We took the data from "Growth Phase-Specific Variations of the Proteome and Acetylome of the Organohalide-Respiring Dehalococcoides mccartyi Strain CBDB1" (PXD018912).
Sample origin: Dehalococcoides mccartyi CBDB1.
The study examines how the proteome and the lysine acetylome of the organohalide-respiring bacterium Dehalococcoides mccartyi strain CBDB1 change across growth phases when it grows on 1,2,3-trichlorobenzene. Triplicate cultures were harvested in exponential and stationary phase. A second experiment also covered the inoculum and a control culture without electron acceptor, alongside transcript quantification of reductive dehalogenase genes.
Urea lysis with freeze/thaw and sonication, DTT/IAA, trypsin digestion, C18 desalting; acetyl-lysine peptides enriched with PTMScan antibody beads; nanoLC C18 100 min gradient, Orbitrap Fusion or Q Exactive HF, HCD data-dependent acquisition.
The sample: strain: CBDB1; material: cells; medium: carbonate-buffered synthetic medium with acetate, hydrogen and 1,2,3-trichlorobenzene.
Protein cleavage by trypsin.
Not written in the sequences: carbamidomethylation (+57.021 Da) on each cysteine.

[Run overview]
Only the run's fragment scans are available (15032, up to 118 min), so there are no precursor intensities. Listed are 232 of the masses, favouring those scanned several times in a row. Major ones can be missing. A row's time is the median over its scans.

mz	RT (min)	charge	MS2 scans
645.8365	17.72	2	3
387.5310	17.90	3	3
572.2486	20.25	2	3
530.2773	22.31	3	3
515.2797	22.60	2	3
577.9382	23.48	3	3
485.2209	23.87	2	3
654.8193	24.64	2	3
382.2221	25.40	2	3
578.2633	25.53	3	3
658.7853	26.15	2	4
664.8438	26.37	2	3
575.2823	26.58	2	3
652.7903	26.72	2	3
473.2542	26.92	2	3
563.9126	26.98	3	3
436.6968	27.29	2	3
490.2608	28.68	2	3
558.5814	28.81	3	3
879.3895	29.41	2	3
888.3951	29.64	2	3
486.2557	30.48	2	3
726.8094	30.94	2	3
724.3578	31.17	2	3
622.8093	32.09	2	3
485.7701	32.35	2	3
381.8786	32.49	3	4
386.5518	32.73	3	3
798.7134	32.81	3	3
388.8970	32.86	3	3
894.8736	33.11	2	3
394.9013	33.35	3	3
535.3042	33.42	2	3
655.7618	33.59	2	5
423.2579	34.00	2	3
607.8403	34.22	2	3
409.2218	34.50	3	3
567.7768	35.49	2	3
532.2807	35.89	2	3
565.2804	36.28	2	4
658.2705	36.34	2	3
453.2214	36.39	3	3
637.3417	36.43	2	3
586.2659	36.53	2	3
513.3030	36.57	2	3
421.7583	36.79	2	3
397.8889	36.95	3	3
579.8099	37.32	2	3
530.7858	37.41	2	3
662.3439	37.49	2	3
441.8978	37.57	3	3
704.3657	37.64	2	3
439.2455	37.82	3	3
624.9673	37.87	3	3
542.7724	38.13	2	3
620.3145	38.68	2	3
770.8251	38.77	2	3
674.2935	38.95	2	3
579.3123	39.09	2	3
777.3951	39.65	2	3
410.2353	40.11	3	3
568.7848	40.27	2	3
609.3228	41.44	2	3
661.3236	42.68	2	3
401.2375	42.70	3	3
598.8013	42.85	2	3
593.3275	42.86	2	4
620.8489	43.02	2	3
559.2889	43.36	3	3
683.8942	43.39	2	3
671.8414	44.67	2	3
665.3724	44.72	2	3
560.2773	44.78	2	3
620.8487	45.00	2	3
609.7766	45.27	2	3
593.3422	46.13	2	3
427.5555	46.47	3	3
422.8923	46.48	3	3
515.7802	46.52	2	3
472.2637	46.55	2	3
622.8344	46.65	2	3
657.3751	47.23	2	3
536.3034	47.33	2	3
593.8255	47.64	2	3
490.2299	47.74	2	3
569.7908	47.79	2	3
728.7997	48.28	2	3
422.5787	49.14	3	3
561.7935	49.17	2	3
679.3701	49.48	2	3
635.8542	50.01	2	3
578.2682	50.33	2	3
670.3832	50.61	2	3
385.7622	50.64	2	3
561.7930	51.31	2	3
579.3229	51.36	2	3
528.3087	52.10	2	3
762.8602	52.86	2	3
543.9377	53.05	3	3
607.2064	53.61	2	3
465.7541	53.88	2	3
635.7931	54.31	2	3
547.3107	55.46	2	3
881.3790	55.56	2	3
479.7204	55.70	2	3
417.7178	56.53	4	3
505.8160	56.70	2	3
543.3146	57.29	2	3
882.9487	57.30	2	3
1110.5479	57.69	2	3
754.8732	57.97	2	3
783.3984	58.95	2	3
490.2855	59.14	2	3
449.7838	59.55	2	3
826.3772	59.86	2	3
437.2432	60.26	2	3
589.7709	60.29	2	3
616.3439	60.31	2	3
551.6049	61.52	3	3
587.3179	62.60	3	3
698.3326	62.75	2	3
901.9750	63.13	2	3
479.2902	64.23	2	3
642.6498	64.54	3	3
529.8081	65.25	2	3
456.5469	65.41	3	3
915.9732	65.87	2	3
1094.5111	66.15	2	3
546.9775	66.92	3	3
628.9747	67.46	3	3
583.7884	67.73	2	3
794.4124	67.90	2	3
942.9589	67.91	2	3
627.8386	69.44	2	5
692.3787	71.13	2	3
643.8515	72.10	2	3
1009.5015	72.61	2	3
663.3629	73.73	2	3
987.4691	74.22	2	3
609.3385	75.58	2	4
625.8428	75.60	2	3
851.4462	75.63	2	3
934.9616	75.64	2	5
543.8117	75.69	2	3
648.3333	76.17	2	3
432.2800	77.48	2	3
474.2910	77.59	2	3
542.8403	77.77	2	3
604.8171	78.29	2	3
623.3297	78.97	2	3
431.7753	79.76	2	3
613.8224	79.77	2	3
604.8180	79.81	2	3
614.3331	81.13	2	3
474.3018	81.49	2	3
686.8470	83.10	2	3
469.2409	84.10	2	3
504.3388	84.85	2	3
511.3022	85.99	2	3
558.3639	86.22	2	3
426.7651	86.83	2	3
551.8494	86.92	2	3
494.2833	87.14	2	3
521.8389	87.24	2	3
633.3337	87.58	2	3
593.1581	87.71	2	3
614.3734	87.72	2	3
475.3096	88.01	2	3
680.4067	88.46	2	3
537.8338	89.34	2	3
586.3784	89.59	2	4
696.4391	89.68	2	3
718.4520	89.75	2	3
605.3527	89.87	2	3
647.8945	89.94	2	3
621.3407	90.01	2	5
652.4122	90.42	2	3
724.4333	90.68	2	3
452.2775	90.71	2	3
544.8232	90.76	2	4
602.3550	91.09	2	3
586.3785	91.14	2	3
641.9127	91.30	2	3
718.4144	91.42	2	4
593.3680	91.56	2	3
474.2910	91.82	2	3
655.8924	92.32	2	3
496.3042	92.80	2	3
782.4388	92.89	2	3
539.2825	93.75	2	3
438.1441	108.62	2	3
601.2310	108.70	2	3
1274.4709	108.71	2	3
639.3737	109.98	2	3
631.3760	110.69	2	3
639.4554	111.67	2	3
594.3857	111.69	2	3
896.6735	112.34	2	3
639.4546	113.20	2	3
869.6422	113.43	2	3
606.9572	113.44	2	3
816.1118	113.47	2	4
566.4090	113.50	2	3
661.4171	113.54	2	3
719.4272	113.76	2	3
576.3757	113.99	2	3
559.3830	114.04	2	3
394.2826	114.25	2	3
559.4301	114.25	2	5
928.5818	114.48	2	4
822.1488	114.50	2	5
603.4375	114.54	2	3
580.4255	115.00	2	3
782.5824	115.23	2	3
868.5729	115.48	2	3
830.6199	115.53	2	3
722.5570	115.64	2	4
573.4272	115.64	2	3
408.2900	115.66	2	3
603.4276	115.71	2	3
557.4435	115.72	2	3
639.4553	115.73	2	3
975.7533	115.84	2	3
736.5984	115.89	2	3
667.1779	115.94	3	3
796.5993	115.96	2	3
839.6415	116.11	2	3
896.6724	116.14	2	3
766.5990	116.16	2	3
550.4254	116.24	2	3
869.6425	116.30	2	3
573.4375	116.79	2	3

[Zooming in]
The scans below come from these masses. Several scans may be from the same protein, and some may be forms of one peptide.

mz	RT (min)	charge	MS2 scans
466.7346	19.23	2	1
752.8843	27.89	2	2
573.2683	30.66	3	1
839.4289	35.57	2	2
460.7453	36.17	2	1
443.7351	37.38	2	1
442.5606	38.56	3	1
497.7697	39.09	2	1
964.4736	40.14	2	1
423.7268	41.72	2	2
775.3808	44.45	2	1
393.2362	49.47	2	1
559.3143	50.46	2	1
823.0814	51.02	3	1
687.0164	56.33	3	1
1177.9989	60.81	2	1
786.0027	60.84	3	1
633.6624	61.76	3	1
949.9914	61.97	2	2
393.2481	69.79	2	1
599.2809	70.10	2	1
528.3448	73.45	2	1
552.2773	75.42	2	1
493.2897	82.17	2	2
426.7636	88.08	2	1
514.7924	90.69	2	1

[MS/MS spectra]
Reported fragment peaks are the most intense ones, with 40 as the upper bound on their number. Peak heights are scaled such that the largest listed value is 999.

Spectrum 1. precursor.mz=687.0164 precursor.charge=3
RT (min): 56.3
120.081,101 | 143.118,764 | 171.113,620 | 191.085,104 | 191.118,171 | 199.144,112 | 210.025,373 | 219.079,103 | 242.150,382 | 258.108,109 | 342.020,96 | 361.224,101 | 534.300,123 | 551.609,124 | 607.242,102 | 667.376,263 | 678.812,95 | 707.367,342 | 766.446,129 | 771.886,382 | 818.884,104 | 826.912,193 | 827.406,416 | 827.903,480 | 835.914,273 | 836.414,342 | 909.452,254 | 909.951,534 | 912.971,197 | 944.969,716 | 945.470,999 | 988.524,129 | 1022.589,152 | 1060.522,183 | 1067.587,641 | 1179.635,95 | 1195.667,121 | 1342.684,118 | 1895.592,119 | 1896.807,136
Likeliest peptide: AVAFQEAM(ox)QPGFVTYQKK
Reliability: very high, 99%
Protein: Serine hydroxymethyltransferase (glyA, Q3ZZG3)
Identified fragments:
- 945.470: y16++ 13C
- 143.118: a2
- 944.969: y16++
- 1067.587: y9
- 171.113: b2
- 909.951: y15++ 13C
- 827.903: y14-NH3++ 13C
- 827.406: y14-NH3++
- 771.886: y13++
- 242.150: b3
- 707.367: y12++
- 836.414: y14++ 13C
- 835.914: y14++
- 667.376: y5
- 909.452: y15++
- 912.971: y16-CH4SO++
- 826.912: y14-H2O++
- 766.446: y6
- 534.300: y9++
- 1342.684: y11
- 258.108: internal QE
- 191.085: internal AM(ox)-CO
- 219.079: internal AM(ox)
- 120.081: imm(F)

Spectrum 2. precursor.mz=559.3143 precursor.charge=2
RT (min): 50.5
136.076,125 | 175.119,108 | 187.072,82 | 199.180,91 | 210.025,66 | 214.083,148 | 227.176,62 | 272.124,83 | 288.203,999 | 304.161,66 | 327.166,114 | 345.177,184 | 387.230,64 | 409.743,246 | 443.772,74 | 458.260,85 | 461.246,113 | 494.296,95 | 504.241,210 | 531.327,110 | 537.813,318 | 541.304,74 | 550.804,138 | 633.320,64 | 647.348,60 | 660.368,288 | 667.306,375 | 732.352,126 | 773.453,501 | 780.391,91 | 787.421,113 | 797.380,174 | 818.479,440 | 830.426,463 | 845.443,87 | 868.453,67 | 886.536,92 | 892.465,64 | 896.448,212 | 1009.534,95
Likeliest peptide: SKEELDKLR
Reliability: very low, 25%
Could also be: SKELEDKLR (very low, 10%)
The peaks leave doubt about the order of one residue pair.
Protein: Type III restriction enzyme C-terminal endonuclease domain-containing protein (VLL09_05865, A0AB38Z8G5), if the peptide is right
Identified fragments for the leading candidate:
- 288.203: y2
- 773.453: y6
- 830.426: b7
- 345.177: b3
- 550.804: precursor-NH3++
- 327.166: b3-H2O
- 531.327: y4
- 175.119: y1
- 387.230: y6++

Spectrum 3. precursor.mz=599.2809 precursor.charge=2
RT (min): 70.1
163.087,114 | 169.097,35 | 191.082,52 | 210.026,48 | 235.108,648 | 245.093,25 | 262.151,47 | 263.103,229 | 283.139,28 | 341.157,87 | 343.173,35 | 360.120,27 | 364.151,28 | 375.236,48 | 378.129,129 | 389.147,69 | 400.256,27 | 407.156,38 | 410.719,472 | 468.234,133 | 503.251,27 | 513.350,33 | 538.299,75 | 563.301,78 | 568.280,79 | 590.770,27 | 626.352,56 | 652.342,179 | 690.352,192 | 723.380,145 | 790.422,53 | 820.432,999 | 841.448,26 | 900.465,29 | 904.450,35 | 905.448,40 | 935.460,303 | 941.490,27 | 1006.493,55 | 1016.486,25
Likeliest peptide: DFDPANYISR
Reliability: very high, 99%
Protein: 3-oxoacyl-[acyl-carrier-protein] synthase 2 (fabF, A0A916NV31)
Identified fragments:
- 820.432: y7
- 235.108: a2
- 410.719: y7++
- 935.460: y8
- 263.103: b2
- 652.342: y5
- 723.380: y6
- 468.234: y8++
- 378.129: b3
- 538.299: y4
- 375.236: y3
- 262.151: y2
- 169.097: internal PA
- 283.139: internal PAN
- 590.770: precursor-NH3++
- 360.120: b3-H2O
- 245.093: b2-H2O

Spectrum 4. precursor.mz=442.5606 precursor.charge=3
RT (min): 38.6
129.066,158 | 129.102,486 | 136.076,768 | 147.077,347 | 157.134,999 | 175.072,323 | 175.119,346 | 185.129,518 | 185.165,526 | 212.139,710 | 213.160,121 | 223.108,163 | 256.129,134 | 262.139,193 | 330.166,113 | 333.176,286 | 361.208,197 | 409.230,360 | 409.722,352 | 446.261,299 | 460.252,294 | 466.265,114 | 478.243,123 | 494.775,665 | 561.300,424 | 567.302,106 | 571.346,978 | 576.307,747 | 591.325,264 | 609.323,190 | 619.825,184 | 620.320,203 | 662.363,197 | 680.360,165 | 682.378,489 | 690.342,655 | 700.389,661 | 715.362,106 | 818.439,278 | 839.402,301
Likeliest peptide: SSYGLKETGLDR
Reliability: very high, 99%
Protein: GTP-binding protein (cbdbA58, A0A916KL88)
Identified fragments:
- 136.076: imm(Y)
- 576.307: y10++
- 494.775: y9++
- 690.342: y6
- 561.300: y5
- 409.722: y7++
- 147.077: a2
- 175.119: y1
- 175.072: b2
- 460.252: y4
- 818.439: y7
- 619.825: y11++
- 466.265: y8++
- 567.302: y10-H2O++
Apparently also in the isolation window: LKSDAEAYLGEK [z=3] - y3 333.176, y4 446.261, y5 609.323, y6 680.360, b7 715.362

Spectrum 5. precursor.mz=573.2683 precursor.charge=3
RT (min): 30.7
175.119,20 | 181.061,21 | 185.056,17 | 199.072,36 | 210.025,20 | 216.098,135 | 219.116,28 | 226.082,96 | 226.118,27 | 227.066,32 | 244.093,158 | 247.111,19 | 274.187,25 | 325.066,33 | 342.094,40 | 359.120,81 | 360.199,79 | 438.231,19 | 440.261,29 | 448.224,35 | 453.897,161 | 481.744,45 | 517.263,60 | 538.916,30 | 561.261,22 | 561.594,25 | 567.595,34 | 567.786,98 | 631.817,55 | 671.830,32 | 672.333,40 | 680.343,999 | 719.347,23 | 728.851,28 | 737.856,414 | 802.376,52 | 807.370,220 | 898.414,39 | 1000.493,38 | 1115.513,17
Likeliest peptide: NEDPQTASRPFDANR
Reliability: very high, 99%
Protein: 3-oxoacyl-[acyl-carrier-protein] synthase 2 (fabF, A0A916NV31)
Identified fragments:
- 680.343: y12++
- 737.856: y13++
- 453.897: y12+++
- 244.093: b2
- 216.098: a2
- 567.786: y10++
- 226.082: b2-H2O
- 359.120: b3
- 360.199: y3
- 517.263: y9++
- 631.817: y11++
- 802.376: y14++
- 481.744: y8++
- 342.094: b3-NH3
- 672.333: y12-NH3++ 13C
- 567.595: precursor-NH3+++
- 671.830: y12-NH3++
- 227.066: b2-NH3
- 728.851: y13-H2O++
- 226.118: internal PQ
- 719.347: y6
- 175.119: y1
- 438.231: y7++

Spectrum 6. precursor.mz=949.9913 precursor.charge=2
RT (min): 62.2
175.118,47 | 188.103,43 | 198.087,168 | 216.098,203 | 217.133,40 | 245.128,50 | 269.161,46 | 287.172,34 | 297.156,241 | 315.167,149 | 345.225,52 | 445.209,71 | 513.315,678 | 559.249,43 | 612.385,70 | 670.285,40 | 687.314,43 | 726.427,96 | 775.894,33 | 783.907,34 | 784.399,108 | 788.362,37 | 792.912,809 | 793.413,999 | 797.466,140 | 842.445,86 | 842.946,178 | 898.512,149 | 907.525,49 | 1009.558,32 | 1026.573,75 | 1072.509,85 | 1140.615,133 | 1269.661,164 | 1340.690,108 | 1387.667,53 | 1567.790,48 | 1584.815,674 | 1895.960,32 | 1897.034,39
Likeliest peptide: NTVPFAENQTANVPAGIR
Reliability: very high, 99%
Protein: Serine hydroxymethyltransferase (glyA, Q3ZZG3)
Identified fragments:
- 793.413: y15++ 13C
- 792.912: y15++
- 513.315: y5
- 1584.815: y15
- 297.156: b3-H2O
- 216.098: b2
- 198.087: b2-H2O
- 1269.661: y12
- 898.512: y9
- 315.167: b3
- 797.466: y8
- 1140.615: y11
- 784.399: y15-NH3++
- 1340.690: y13
- 726.427: y7
- 842.445: y16++
- 1026.573: y10
- 445.209: internal PFAE
- 612.385: y6
- 345.225: y3
- 245.128: internal PF
- 1567.790: y15-NH3
- 175.118: y1
- 687.314: internal PFAENQ
- 559.249: internal PFAEN
- 188.103: a2
- 217.133: internal PF-CO
- 783.907: y15-H2O++
- 287.172: a3

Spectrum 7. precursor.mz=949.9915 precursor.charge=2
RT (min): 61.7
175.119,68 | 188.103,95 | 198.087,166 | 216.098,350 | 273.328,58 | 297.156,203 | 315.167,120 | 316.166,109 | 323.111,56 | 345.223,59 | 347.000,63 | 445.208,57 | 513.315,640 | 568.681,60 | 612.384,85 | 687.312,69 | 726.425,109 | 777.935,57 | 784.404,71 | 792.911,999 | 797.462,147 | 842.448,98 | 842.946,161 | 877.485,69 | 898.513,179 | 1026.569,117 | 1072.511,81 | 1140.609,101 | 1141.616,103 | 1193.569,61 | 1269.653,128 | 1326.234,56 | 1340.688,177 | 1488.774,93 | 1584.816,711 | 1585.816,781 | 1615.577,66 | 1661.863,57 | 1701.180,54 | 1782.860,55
Same precursor as scan 6. The peaks in common include scan 6's y9, y10, y11, y12, y13, y15, y15++ and y16++.
Likeliest peptide: NTVPFAENQTANVPAGIR
Reliability: very high, 99%
Protein: Serine hydroxymethyltransferase (glyA, Q3ZZG3)
Identified fragments:
- 792.911: y15++
- 1585.816: y15 13C
- 1584.816: y15
- 513.315: y5
- 216.098: b2
- 297.156: b3-H2O
- 898.513: y9
- 1340.688: y13
- 198.087: b2-H2O
- 842.946: y16++ 13C
- 797.462: y8
- 1269.653: y12
- 315.167: b3
- 1026.569: y10
- 726.425: y7
- 316.166: internal PFA
- 1141.616: y11 13C
- 1140.609: y11
- 842.448: y16++
- 188.103: a2
- 612.384: y6
- 784.404: y15-NH3++
- 687.312: internal PFAENQ
- 175.119: y1
- 345.223: y3
- 445.208: internal PFAE

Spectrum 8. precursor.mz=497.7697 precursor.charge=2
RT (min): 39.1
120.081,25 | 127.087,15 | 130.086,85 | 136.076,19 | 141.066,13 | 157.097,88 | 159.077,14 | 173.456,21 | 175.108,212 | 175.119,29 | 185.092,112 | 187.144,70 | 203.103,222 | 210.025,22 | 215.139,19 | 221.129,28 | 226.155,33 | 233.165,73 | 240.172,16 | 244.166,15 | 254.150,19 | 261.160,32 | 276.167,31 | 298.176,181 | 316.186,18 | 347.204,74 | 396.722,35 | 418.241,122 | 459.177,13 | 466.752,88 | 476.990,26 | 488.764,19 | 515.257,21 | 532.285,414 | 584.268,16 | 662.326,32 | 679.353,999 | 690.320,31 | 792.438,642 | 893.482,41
Likeliest peptide: TTIFNAATR
Reliability: very high, 99%
Protein: GTP-binding protein (cbdbA58, A0A916KL88)
Identified fragments:
- 679.353: y6
- 792.438: y7
- 532.285: y5
- 203.103: b2
- 175.108: a2
- 298.176: b3-H2O
- 418.241: y4
- 185.092: b2-H2O
- 347.204: y3
- 233.165: internal IF-CO
- 187.144: internal TI-CO
- 893.482: y8
- 396.722: y7++
- 662.326: y6-NH3
- 261.160: internal IF
- 276.167: y2
- 175.119: y1
- 120.081: imm(F)
- 515.257: y5-NH3
- 488.764: precursor-H2O++
- 215.139: internal TI
- 316.186: b3

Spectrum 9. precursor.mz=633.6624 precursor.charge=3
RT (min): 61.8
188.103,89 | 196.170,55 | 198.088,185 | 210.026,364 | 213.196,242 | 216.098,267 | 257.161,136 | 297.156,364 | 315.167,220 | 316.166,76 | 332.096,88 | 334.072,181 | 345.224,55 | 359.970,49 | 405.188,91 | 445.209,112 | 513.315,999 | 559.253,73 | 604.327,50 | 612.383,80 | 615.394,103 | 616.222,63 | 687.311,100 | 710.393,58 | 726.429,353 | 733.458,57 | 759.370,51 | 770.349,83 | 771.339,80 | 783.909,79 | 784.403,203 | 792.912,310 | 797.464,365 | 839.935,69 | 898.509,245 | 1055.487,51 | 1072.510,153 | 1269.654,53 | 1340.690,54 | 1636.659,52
The same neutral mass as scan 6, at another charge and at about the same time. Shared peaks include scan 6's y5, y6, y7, y8, y9, y12, y13 and y15++.
Likeliest peptide: NTVPFAENQTANVPAGIR
Reliability: very high, 99%
Protein: Serine hydroxymethyltransferase (glyA, Q3ZZG3)
Identified fragments:
- 513.315: y5
- 797.464: y8
- 297.156: b3-H2O
- 726.429: y7
- 792.912: y15++
- 216.098: b2
- 898.509: y9
- 315.167: b3
- 784.403: y15-NH3++
- 198.088: b2-H2O
- 257.161: y5++
- 445.209: internal PFAE
- 687.311: internal PFAENQ
- 188.103: a2
- 612.383: y6
- 783.909: y15-H2O++
- 316.166: internal PFA
- 559.253: internal PFAEN
- 345.224: y3
- 1340.690: y13
- 1269.654: y12
- 759.370: b7

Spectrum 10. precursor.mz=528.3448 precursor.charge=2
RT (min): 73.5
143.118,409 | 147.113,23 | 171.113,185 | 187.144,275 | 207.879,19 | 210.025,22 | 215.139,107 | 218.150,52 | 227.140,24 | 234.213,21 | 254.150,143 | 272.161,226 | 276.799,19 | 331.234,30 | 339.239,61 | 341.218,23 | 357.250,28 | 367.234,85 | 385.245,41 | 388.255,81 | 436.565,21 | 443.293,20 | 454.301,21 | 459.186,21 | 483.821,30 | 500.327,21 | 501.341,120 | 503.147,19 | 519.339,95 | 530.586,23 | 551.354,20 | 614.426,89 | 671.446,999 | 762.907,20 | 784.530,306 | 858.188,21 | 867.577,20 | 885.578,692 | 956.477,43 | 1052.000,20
Likeliest peptide: AVTIGIIGLAK
Reliability: very high, 99%
Protein: GTP-binding protein (cbdbA58, A0A916KL88)
Identified fragments:
- 671.446: y7
- 885.578: y9
- 143.118: a2
- 784.530: y8
- 187.144: internal TI-CO
- 272.161: b3
- 171.113: b2
- 254.150: b3-H2O
- 501.341: y5
- 215.139: internal TI
- 519.339: precursor-H2O++
- 614.426: y6
- 367.234: b4-H2O
- 388.255: y4
- 218.150: y2
- 385.245: b4
- 483.821: y10-H2O++
- 331.234: y3
- 357.250: a4
- 147.113: y1
- 341.218: internal GIIG
- 443.293: y9++

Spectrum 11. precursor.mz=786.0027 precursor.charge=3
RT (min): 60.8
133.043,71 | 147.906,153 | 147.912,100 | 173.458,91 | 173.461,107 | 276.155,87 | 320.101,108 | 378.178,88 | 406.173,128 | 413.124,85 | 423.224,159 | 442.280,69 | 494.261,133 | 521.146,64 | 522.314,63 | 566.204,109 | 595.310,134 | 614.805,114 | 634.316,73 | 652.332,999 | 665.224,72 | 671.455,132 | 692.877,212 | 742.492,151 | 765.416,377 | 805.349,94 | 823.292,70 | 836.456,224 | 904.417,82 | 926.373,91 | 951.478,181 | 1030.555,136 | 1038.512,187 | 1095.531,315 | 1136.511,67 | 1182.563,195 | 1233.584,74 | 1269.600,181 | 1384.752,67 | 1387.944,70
Likeliest peptide: GSNFCTTSACSSGSDAIGTAFEK with an M+1 precursor
Reliability: very high, 99%
Protein: 3-oxoacyl-[acyl-carrier-protein] synthase 2 (fabF, A0A916NV31)
Identified fragments:
- 652.332: y6
- 765.416: y7
- 1095.531: y11
- 836.456: y8
- 1182.563: y12
- 1038.512: y10
- 1269.600: y13
- 951.478: y9
- 423.224: y3
- 595.310: y5
- 494.261: y4
- 406.173: b4
- 566.204: b5
- 926.373: b9
- 378.178: a4
- 276.155: y2
- 634.316: y6-H2O
- 133.043: imm(C(cam))

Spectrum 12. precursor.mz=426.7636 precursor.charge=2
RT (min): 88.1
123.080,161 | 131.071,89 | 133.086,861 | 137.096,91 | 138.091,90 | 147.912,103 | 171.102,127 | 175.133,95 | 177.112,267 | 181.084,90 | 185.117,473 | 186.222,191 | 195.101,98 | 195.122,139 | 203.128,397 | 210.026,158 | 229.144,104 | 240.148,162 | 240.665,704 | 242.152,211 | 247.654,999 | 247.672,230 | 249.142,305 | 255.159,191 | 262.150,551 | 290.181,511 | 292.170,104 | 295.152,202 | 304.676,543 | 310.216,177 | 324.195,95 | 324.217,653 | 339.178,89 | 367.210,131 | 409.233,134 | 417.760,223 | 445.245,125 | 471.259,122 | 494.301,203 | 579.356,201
Likeliest peptide: none found

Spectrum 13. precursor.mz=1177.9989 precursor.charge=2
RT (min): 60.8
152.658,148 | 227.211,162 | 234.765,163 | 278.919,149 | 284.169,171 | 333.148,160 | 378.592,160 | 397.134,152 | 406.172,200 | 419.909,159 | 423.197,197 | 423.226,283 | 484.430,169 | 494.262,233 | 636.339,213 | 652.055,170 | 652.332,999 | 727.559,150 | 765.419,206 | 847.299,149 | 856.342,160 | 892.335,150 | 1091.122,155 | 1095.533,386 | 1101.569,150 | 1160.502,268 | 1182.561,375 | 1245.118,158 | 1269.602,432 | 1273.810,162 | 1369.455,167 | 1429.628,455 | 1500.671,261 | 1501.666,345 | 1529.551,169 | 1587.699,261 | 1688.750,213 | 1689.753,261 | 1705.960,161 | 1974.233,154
Likeliest peptide: GSNFCTTSACSSGSDAIGTAFEK
Reliability: very high, 99%
Protein: 3-oxoacyl-[acyl-carrier-protein] synthase 2 (fabF, A0A916NV31)
Identified fragments:
- 652.332: y6
- 1429.628: y14
- 1269.602: y13
- 1095.533: y11
- 1182.561: y12
- 1501.666: y15 13C
- 423.226: y3
- 1689.753: y17 13C
- 1587.699: y16
- 1500.671: y15
- 494.262: y4
- 1688.750: y17
- 765.419: y7
- 406.172: b4

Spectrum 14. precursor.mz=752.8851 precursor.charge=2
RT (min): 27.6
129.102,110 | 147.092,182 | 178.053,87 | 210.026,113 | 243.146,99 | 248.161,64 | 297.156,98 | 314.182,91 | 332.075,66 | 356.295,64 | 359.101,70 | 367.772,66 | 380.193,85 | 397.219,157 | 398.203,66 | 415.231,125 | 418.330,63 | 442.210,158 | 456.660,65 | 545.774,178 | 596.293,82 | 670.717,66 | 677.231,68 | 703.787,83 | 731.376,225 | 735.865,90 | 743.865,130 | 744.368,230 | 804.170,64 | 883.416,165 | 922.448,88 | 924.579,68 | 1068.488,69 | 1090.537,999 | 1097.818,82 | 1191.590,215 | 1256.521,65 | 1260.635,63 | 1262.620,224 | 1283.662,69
Likeliest peptide: none found

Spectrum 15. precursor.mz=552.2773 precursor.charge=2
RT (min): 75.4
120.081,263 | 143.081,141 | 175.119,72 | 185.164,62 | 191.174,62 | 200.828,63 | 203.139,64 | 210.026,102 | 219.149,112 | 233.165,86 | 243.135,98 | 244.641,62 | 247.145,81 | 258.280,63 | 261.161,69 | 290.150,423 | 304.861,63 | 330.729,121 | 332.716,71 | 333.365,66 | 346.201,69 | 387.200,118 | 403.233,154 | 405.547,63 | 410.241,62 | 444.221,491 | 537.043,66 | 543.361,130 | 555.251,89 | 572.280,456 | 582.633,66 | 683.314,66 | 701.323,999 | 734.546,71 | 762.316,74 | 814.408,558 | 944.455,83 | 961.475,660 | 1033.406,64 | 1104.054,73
Likeliest peptide: (carb)-VFLEQGPDR
Reliability: high, 90%
Protein: 3-oxoacyl-[acyl-carrier-protein] synthase 2 (fabF, A0A916NV31)
Identified fragments:
- 701.323: y6
- 961.475: y8
- 814.408: b7
- 444.221: y4
- 572.280: y5
- 290.150: b2
- 120.081: imm(F)
- 403.233: b3
- 143.081: b1
- 387.200: y3
- 243.135: internal LE
- 555.251: y5-NH3
- 233.165: internal FL-CO
- 944.455: y8-NH3
- 175.119: y1
- 261.161: internal FL
- 683.314: y6-H2O

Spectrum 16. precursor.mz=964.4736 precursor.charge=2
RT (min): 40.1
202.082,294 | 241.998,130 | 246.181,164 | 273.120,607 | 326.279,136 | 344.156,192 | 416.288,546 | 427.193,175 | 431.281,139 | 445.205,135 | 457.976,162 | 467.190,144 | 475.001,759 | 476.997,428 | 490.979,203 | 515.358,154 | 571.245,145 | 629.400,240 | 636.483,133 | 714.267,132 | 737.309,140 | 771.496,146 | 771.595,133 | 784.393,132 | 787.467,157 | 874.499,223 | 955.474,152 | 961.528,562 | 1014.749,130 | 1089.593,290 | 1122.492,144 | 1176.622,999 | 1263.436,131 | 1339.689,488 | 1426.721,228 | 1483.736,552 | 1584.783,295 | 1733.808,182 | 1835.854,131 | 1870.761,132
Likeliest peptide: SNAATGSYSQSSSANVGIVK
Reliability: very high, 99%
Protein: GTP-binding protein (cbdbA58, A0A916KL88)
Identified fragments:
- 1176.622: y12
- 273.120: b3
- 961.528: y10
- 1483.736: y15
- 416.288: y4
- 1339.689: y13
- 1584.783: y16
- 202.082: b2
- 1089.593: y11
- 629.400: y6
- 1426.721: y14
- 874.499: y9
- 344.156: b4
- 427.193: b5-H2O
- 246.181: y2
- 787.467: y8
- 515.358: y5
- 955.474: precursor-H2O++
- 571.245: b7-H2O
- 445.205: b5
- 784.393: y16-NH3++

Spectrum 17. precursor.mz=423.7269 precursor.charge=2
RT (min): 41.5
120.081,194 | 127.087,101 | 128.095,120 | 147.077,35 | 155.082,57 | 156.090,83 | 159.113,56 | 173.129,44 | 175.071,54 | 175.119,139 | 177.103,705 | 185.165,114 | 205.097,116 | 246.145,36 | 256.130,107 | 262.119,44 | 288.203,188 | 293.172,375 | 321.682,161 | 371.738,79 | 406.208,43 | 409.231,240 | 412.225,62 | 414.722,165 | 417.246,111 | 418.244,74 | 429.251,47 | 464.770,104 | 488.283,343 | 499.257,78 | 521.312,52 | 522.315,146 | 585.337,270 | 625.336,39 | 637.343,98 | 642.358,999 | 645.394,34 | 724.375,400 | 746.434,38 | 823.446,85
Likeliest peptide: GFGPAEIR
Reliability: very high, 99%
Protein: Serine hydroxymethyltransferase (glyA, Q3ZZG3)
Identified fragments:
- 642.358: y6
- 177.103: a2
- 293.172: y5++
- 488.283: y4
- 585.337: y5
- 120.081: imm(F)
- 288.203: y2
- 414.722: precursor-H2O++
- 321.682: y6++
- 175.119: y1
- 205.097: b2
- 417.246: y3
- 127.087: internal GP-CO
- 155.082: internal GP
- 262.119: b3
- 625.336: y6-NH3

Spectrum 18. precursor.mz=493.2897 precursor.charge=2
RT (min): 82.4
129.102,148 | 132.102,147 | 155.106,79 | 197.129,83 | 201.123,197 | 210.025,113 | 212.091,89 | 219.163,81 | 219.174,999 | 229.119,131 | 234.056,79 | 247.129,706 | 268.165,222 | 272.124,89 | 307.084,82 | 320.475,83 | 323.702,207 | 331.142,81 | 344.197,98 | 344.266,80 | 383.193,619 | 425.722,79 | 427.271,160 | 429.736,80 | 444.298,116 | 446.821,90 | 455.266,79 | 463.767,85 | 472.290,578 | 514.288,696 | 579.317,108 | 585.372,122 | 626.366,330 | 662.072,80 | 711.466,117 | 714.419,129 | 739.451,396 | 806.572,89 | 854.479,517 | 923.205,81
Likeliest peptide: KFPVPGIDI
Reliability: very high, 99%
Protein: Serine hydroxymethyltransferase (glyA, Q3ZZG3)
Identified fragments:
- 247.129: y2
- 514.288: y5
- 383.193: internal PGID
- 472.290: b4
- 854.479: b8
- 739.451: b7
- 626.366: b6
- 268.165: internal PGI
- 132.102: y1
- 229.119: y2-H2O
- 444.298: a4
- 579.317: internal PVPGID
- 344.197: internal FPV
- 197.129: internal PV
- 455.266: b4-NH3

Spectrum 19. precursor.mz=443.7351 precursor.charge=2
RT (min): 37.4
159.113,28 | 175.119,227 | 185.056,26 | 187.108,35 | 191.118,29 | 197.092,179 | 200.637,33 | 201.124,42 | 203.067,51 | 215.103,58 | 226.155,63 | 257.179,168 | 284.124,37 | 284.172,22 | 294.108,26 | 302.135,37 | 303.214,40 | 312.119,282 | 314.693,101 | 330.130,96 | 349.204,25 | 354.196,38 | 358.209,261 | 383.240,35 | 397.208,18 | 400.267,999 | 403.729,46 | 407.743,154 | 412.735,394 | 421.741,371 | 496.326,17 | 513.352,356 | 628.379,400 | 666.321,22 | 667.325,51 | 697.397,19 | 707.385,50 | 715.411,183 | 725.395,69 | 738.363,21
Likeliest peptide: unknown

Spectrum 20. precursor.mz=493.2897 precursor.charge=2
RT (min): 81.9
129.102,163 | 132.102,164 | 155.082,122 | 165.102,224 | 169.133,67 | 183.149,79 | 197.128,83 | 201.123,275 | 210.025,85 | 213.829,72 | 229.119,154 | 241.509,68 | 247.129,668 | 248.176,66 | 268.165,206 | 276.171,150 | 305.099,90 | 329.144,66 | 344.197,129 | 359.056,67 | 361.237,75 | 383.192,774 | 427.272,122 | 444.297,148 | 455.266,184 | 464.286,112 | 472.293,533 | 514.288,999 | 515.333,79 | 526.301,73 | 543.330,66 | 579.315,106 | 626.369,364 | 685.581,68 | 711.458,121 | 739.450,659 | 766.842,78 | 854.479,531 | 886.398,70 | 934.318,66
The same precursor as scan 18. The peaks in common include that scan's b4, b6, b7, b8, y1, y2 and y5.
Likeliest peptide: KFPVPGIDI
Reliability: very high, 99%
Protein: Serine hydroxymethyltransferase (glyA, Q3ZZG3)
Identified fragments:
- 514.288: y5
- 383.192: internal PGID
- 247.129: y2
- 739.450: b7
- 472.293: b4
- 854.479: b8
- 626.369: b6
- 268.165: internal PGI
- 455.266: b4-NH3
- 132.102: y1
- 229.119: y2-H2O
- 276.171: b2
- 444.297: a4
- 344.197: internal FPV
- 155.082: internal PG
- 711.458: a7
- 464.286: internal PVPGI
- 579.315: internal PVPGID
- 197.128: internal PV
- 169.133: internal PV-CO
- 248.176: a2

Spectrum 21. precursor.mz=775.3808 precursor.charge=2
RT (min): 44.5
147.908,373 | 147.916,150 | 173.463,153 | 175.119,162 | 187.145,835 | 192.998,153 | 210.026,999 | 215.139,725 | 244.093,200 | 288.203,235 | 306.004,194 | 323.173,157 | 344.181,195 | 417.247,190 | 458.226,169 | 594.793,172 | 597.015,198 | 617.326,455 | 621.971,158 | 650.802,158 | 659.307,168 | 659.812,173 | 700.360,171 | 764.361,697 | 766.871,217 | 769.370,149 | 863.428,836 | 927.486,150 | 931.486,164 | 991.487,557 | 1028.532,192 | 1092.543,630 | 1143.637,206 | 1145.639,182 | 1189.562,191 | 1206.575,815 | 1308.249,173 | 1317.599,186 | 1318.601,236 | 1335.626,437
Likeliest peptide: TLENTQVM(ox)AEELR
Reliability: very high, 99%
Protein: Serine hydroxymethyltransferase (glyA, Q3ZZG3)
Identified fragments:
- 863.428: y7
- 187.145: a2
- 1206.575: y10
- 215.139: b2
- 764.361: y6
- 1092.543: y9
- 991.487: y8
- 617.326: y5
- 1335.626: y11
- 1318.601: y11-NH3
- 288.203: y2
- 766.871: precursor-NH3++
- 244.093: internal EN
- 344.181: b3
- 1028.532: y9-CH4SO
- 1189.562: y10-NH3
- 417.247: y3
- 1317.599: y11-H2O
- 659.812: y11-H2O++ 13C
- 594.793: y10-H2O++
- 700.360: y6-CH4SO
- 458.226: b4
- 659.307: y11-H2O++
- 175.119: y1
- 927.486: y8-CH4SO
- 769.370: b7-NH3

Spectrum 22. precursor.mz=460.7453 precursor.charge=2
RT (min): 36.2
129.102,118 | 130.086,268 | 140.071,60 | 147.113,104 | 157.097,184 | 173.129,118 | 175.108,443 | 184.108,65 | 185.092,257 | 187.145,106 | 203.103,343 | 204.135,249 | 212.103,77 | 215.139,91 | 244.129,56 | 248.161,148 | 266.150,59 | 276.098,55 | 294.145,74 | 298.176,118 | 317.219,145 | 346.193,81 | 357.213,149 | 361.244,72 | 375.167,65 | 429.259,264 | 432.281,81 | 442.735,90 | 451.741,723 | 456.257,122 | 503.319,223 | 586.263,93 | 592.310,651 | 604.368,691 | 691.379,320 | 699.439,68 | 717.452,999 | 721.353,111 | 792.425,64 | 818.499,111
Likeliest peptide: QTVGW(diox)IGK
Reliability: high, 90%
Protein: Serine hydroxymethyltransferase (glyA, Q3ZZG3)
Identified fragments:
- 451.741: precursor-H2O++
- 592.310: y5
- 691.379: y6
- 130.086: y1-NH3
- 204.135: y2
- 317.219: y3
- 129.102: y1-H2O
- 147.113: y1
- 586.263: b5-H2O
- 346.193: y6++
- 212.103: b2-H2O
- 375.167: internal VGW(diox)
- 792.425: y7

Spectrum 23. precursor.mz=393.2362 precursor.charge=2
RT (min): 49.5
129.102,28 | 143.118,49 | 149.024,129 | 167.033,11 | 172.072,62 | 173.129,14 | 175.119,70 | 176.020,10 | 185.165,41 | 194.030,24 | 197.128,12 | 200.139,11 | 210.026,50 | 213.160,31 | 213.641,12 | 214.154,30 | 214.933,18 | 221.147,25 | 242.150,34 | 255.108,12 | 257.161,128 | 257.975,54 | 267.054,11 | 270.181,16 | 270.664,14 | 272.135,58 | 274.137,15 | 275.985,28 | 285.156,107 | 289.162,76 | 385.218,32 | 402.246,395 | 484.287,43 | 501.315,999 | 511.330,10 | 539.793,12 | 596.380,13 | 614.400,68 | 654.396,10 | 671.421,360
Likeliest peptide: (carb)-AGIVINR
Reliability: high, 85%
Protein: Serine hydroxymethyltransferase (glyA, Q3ZZG3)
Identified fragments:
- 501.315: y4
- 402.246: y3
- 671.421: y6
- 257.161: a3
- 285.156: b3
- 289.162: y2
- 175.119: y1
- 614.400: y5
- 172.072: b2
- 272.135: y2-NH3
- 484.287: y4-NH3
- 185.165: internal IV-CO
- 385.218: y3-NH3
- 213.160: internal IV
- 270.181: internal GIV
- 654.396: y6-NH3

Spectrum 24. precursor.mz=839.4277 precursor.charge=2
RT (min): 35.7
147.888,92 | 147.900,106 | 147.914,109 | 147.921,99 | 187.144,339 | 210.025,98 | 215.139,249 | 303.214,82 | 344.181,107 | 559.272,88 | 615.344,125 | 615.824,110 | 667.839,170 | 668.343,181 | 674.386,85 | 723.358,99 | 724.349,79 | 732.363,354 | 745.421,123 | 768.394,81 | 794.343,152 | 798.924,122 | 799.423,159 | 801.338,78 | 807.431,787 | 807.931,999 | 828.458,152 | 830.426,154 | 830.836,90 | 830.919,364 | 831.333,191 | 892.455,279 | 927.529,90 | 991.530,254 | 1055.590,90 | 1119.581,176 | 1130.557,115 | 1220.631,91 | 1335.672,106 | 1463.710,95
Compared with scan 21, this peptide measures about 128.09 Da heavier. Shared peaks include that scan's b2 and b3. Shifted by that mass: scan 21's y1 to 303.214 (y2 here), y5 to 745.421 (y6 here), y6 to 892.455 (y7 here), y7 to 991.530 (y8 here), y8 to 1119.581 (y9 here).
Likeliest peptide: TLENTQVM(ox)AEELRK
Reliability: very high, 99%
Protein: Serine hydroxymethyltransferase (glyA, Q3ZZG3)
Identified fragments:
- 807.931: precursor-CH4SO++ 13C
- 807.431: precursor-CH4SO++
- 830.919: precursor-NH3++
- 732.363: y12++
- 187.144: a2
- 892.455: y7
- 991.530: y8
- 215.139: b2
- 668.343: y11++ 13C
- 1119.581: y9
- 667.839: y11++
- 830.426: precursor-H2O++
- 828.458: y7-CH4SO
- 745.421: y6
- 344.181: b3
- 723.358: y12-H2O++
- 1463.710: y12
- 1220.631: y10
- 927.529: y8-CH4SO
- 1055.590: y9-CH4SO
- 559.272: b5
- 674.386: y5
- 303.214: y2
- 768.394: b7-H2O

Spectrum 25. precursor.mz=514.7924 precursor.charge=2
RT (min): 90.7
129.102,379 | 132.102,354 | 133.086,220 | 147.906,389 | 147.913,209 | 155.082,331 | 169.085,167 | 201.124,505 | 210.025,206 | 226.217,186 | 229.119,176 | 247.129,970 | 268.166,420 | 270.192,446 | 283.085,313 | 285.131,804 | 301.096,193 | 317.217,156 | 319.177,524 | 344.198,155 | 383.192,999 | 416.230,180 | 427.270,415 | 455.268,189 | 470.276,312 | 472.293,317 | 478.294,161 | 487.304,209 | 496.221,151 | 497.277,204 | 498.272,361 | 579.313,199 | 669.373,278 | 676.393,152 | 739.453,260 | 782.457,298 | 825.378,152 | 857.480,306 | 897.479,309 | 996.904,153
Likeliest peptide: K(carb)FPVPGIDI
Reliability: low, 50%
Could also be: (carb)-KFPVPGIDI (very low, 35%)
The fragments leave the site open.
Protein: Serine hydroxymethyltransferase (glyA, Q3ZZG3)
Identified fragments for the leading candidate:
- 383.192: internal PGID
- 247.129: y2
- 319.177: b2
- 268.166: internal PGI
- 498.272: b4-NH3
- 132.102: y1
- 897.479: b8
- 857.480: y8
- 782.457: b7
- 669.373: b6
- 579.313: internal PVPGID
- 416.230: b3
- 229.119: y2-H2O
- 344.198: internal FPV

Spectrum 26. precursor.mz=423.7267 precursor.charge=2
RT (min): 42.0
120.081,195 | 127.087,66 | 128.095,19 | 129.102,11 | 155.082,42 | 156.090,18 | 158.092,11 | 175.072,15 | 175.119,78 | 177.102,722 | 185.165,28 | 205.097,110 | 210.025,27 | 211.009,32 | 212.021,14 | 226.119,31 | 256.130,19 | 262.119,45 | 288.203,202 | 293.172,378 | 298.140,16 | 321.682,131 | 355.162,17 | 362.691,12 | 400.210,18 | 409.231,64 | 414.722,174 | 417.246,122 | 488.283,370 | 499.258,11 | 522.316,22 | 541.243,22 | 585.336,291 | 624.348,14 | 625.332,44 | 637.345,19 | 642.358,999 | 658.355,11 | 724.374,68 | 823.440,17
The same precursor as scan 17. Recurring here: that scan's y1, y2, y3, y4, y5, y5++, y6 and y6++.
Likeliest peptide: GFGPAEIR
Reliability: very high, 99%
Protein: Serine hydroxymethyltransferase (glyA, Q3ZZG3)
Identified fragments:
- 642.358: y6
- 177.102: a2
- 293.172: y5++
- 488.283: y4
- 585.336: y5
- 288.203: y2
- 120.081: imm(F)
- 414.722: precursor-H2O++
- 321.682: y6++
- 417.246: y3
- 205.097: b2
- 175.119: y1
- 127.087: internal GP-CO
- 262.119: b3
- 625.332: y6-NH3
- 155.082: internal GP
- 226.119: internal GPA
- 541.243: b6-H2O
- 355.162: internal GPAE
- 298.140: internal PAE
- 624.348: y6-H2O
- 158.092: y1-NH3

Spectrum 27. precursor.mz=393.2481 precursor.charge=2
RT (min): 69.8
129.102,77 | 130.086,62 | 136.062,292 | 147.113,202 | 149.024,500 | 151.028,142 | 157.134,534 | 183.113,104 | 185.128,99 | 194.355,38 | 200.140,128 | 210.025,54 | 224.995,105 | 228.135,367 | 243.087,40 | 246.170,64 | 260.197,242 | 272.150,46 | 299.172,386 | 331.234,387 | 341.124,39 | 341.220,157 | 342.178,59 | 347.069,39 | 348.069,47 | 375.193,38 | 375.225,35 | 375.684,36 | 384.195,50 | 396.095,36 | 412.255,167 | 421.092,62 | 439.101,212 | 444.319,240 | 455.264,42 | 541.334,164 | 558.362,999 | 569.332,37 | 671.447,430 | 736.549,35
Likeliest peptide: (carb)-AINIALK
Reliability: high, 85%
Protein: 3-oxoacyl-[acyl-carrier-protein] synthase 2 (fabF, A0A916NV31)
Identified fragments:
- 558.362: y5
- 157.134: internal IA-CO
- 671.447: y6
- 331.234: y3
- 299.172: internal NIA
- 228.135: b2
- 260.197: y2
- 444.319: y4
- 147.113: y1
- 412.255: internal INIA
- 541.334: y5-NH3
- 341.220: internal INI
- 200.140: a2
- 185.128: internal IA
- 129.102: y1-H2O
- 130.086: y1-NH3
- 342.178: b3
- 455.264: b4

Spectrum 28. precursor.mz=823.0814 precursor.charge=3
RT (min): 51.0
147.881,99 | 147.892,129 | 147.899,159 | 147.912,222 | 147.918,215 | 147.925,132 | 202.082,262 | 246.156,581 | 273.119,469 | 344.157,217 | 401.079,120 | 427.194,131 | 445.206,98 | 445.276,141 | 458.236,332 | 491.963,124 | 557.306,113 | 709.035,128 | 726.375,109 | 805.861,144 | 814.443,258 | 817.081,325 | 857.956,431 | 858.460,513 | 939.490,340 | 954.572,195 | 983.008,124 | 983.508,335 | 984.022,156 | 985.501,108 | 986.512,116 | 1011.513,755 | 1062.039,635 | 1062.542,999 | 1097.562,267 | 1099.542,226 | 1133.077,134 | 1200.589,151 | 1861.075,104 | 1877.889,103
Likeliest peptide: SNAATGSYSQSSSANVGIVKVPDAR with an M+1 precursor
Reliability: very high, 99%
Protein: GTP-binding protein (cbdbA58, A0A916KL88)
Identified fragments:
- 1062.542: y21++ 13C
- 1011.513: y20++
- 1062.039: y21++
- 246.156: y2
- 858.460: y17++ 13C
- 273.119: b3
- 857.956: y17++
- 939.490: y18++
- 983.508: y19++ 13C
- 458.236: y4
- 1097.562: y22++
- 202.082: b2
- 814.443: y16++
- 344.157: b4
- 954.572: y9
- 1133.077: y23++
- 427.194: b5-H2O
- 983.008: y19++
- 557.306: y5
- 445.206: b5

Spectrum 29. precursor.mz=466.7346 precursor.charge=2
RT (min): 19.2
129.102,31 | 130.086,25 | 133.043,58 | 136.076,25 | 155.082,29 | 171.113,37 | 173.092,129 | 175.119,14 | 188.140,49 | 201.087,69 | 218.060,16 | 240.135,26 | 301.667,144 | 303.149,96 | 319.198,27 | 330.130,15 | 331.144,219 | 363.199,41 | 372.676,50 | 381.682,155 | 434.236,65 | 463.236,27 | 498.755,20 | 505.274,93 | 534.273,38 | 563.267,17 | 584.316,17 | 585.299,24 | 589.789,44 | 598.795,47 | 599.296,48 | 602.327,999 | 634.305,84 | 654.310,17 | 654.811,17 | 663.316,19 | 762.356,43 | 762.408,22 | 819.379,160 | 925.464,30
Likeliest peptide: LGCPAATSR
Reliability: very high, 99%
Protein: Serine hydroxymethyltransferase (glyA, Q3ZZG3)
Identified fragments:
- 602.327: y6
- 331.144: b3
- 819.379: y8
- 381.682: y7++
- 301.667: y6++
- 173.092: internal AT
- 303.149: a3
- 505.274: y5
- 434.236: y4
- 133.043: imm(C(cam))
- 372.676: y7-H2O++
- 762.356: y7
- 363.199: y3
- 171.113: b2
- 155.082: internal AT-H2O
- 240.135: internal PAA
- 585.299: y6-NH3
- 584.316: y6-H2O
- 218.060: internal GC
- 175.119: y1

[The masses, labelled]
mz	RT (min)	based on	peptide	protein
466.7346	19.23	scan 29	LGCPAATSR	glyA
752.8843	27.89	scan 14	unassigned	-
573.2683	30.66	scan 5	NEDPQTASRPFDANR	fabF
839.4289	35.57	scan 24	TLENTQVM(ox)AEELRK	glyA
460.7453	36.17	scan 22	QTVGW(diox)IGK	glyA
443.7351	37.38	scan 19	unassigned	-
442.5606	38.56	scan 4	SSYGLKETGLDR	cbdbA58
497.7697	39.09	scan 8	TTIFNAATR	cbdbA58
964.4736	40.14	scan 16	SNAATGSYSQSSSANVGIVK	cbdbA58
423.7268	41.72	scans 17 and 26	GFGPAEIR	glyA
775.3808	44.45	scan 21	TLENTQVM(ox)AEELR	glyA
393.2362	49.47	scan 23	(carb)-AGIVINR	glyA
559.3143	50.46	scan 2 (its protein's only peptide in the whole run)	SKEELDKLR (only a guess)	Type III restriction enzyme C-terminal endonuclease domain-containing protein (A0AB38Z8G5), if the peptide is right (rests on one peptide)
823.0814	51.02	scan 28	SNAATGSYSQSSSANVGIVKVPDAR with an M+1 precursor	cbdbA58
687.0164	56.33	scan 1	AVAFQEAM(ox)QPGFVTYQKK	glyA
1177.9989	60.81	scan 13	GSNFCTTSACSSGSDAIGTAFEK	fabF
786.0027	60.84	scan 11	GSNFCTTSACSSGSDAIGTAFEK with an M+1 precursor	fabF
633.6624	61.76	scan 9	NTVPFAENQTANVPAGIR	glyA
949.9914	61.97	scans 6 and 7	NTVPFAENQTANVPAGIR	glyA
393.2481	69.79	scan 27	(carb)-AINIALK	fabF
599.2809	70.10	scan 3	DFDPANYISR	fabF
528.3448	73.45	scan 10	AVTIGIIGLAK	cbdbA58
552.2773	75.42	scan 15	(carb)-VFLEQGPDR	fabF
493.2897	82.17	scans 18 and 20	KFPVPGIDI	glyA
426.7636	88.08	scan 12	unassigned	-
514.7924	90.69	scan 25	K(carb)FPVPGIDI (site uncertain)	glyA

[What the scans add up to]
- Scans 1, 6, 7, 9, 17, 18, 20, 21, 22, 23, 24, 25, 26 and 29: 9 peptides of Serine hydroxymethyltransferase (glyA, Q3ZZG3). These scans cover residues 267-298, 334-383 and 407-415 of its 415 residues.
- Scans 3, 5, 11, 13, 15 and 27: 5 peptides of 3-oxoacyl-[acyl-carrier-protein] synthase 2 (fabF, A0A916NV31). These scans cover residues 60-69, 125-133, 159-181, 217-231 and 287-293 of its 422 residues.
- Scans 4, 8, 10, 16 and 28: 5 peptides of GTP-binding protein (cbdbA58, A0A916KL88). These scans cover residues 2-12, 16-49 and 261-272 of its 367 residues.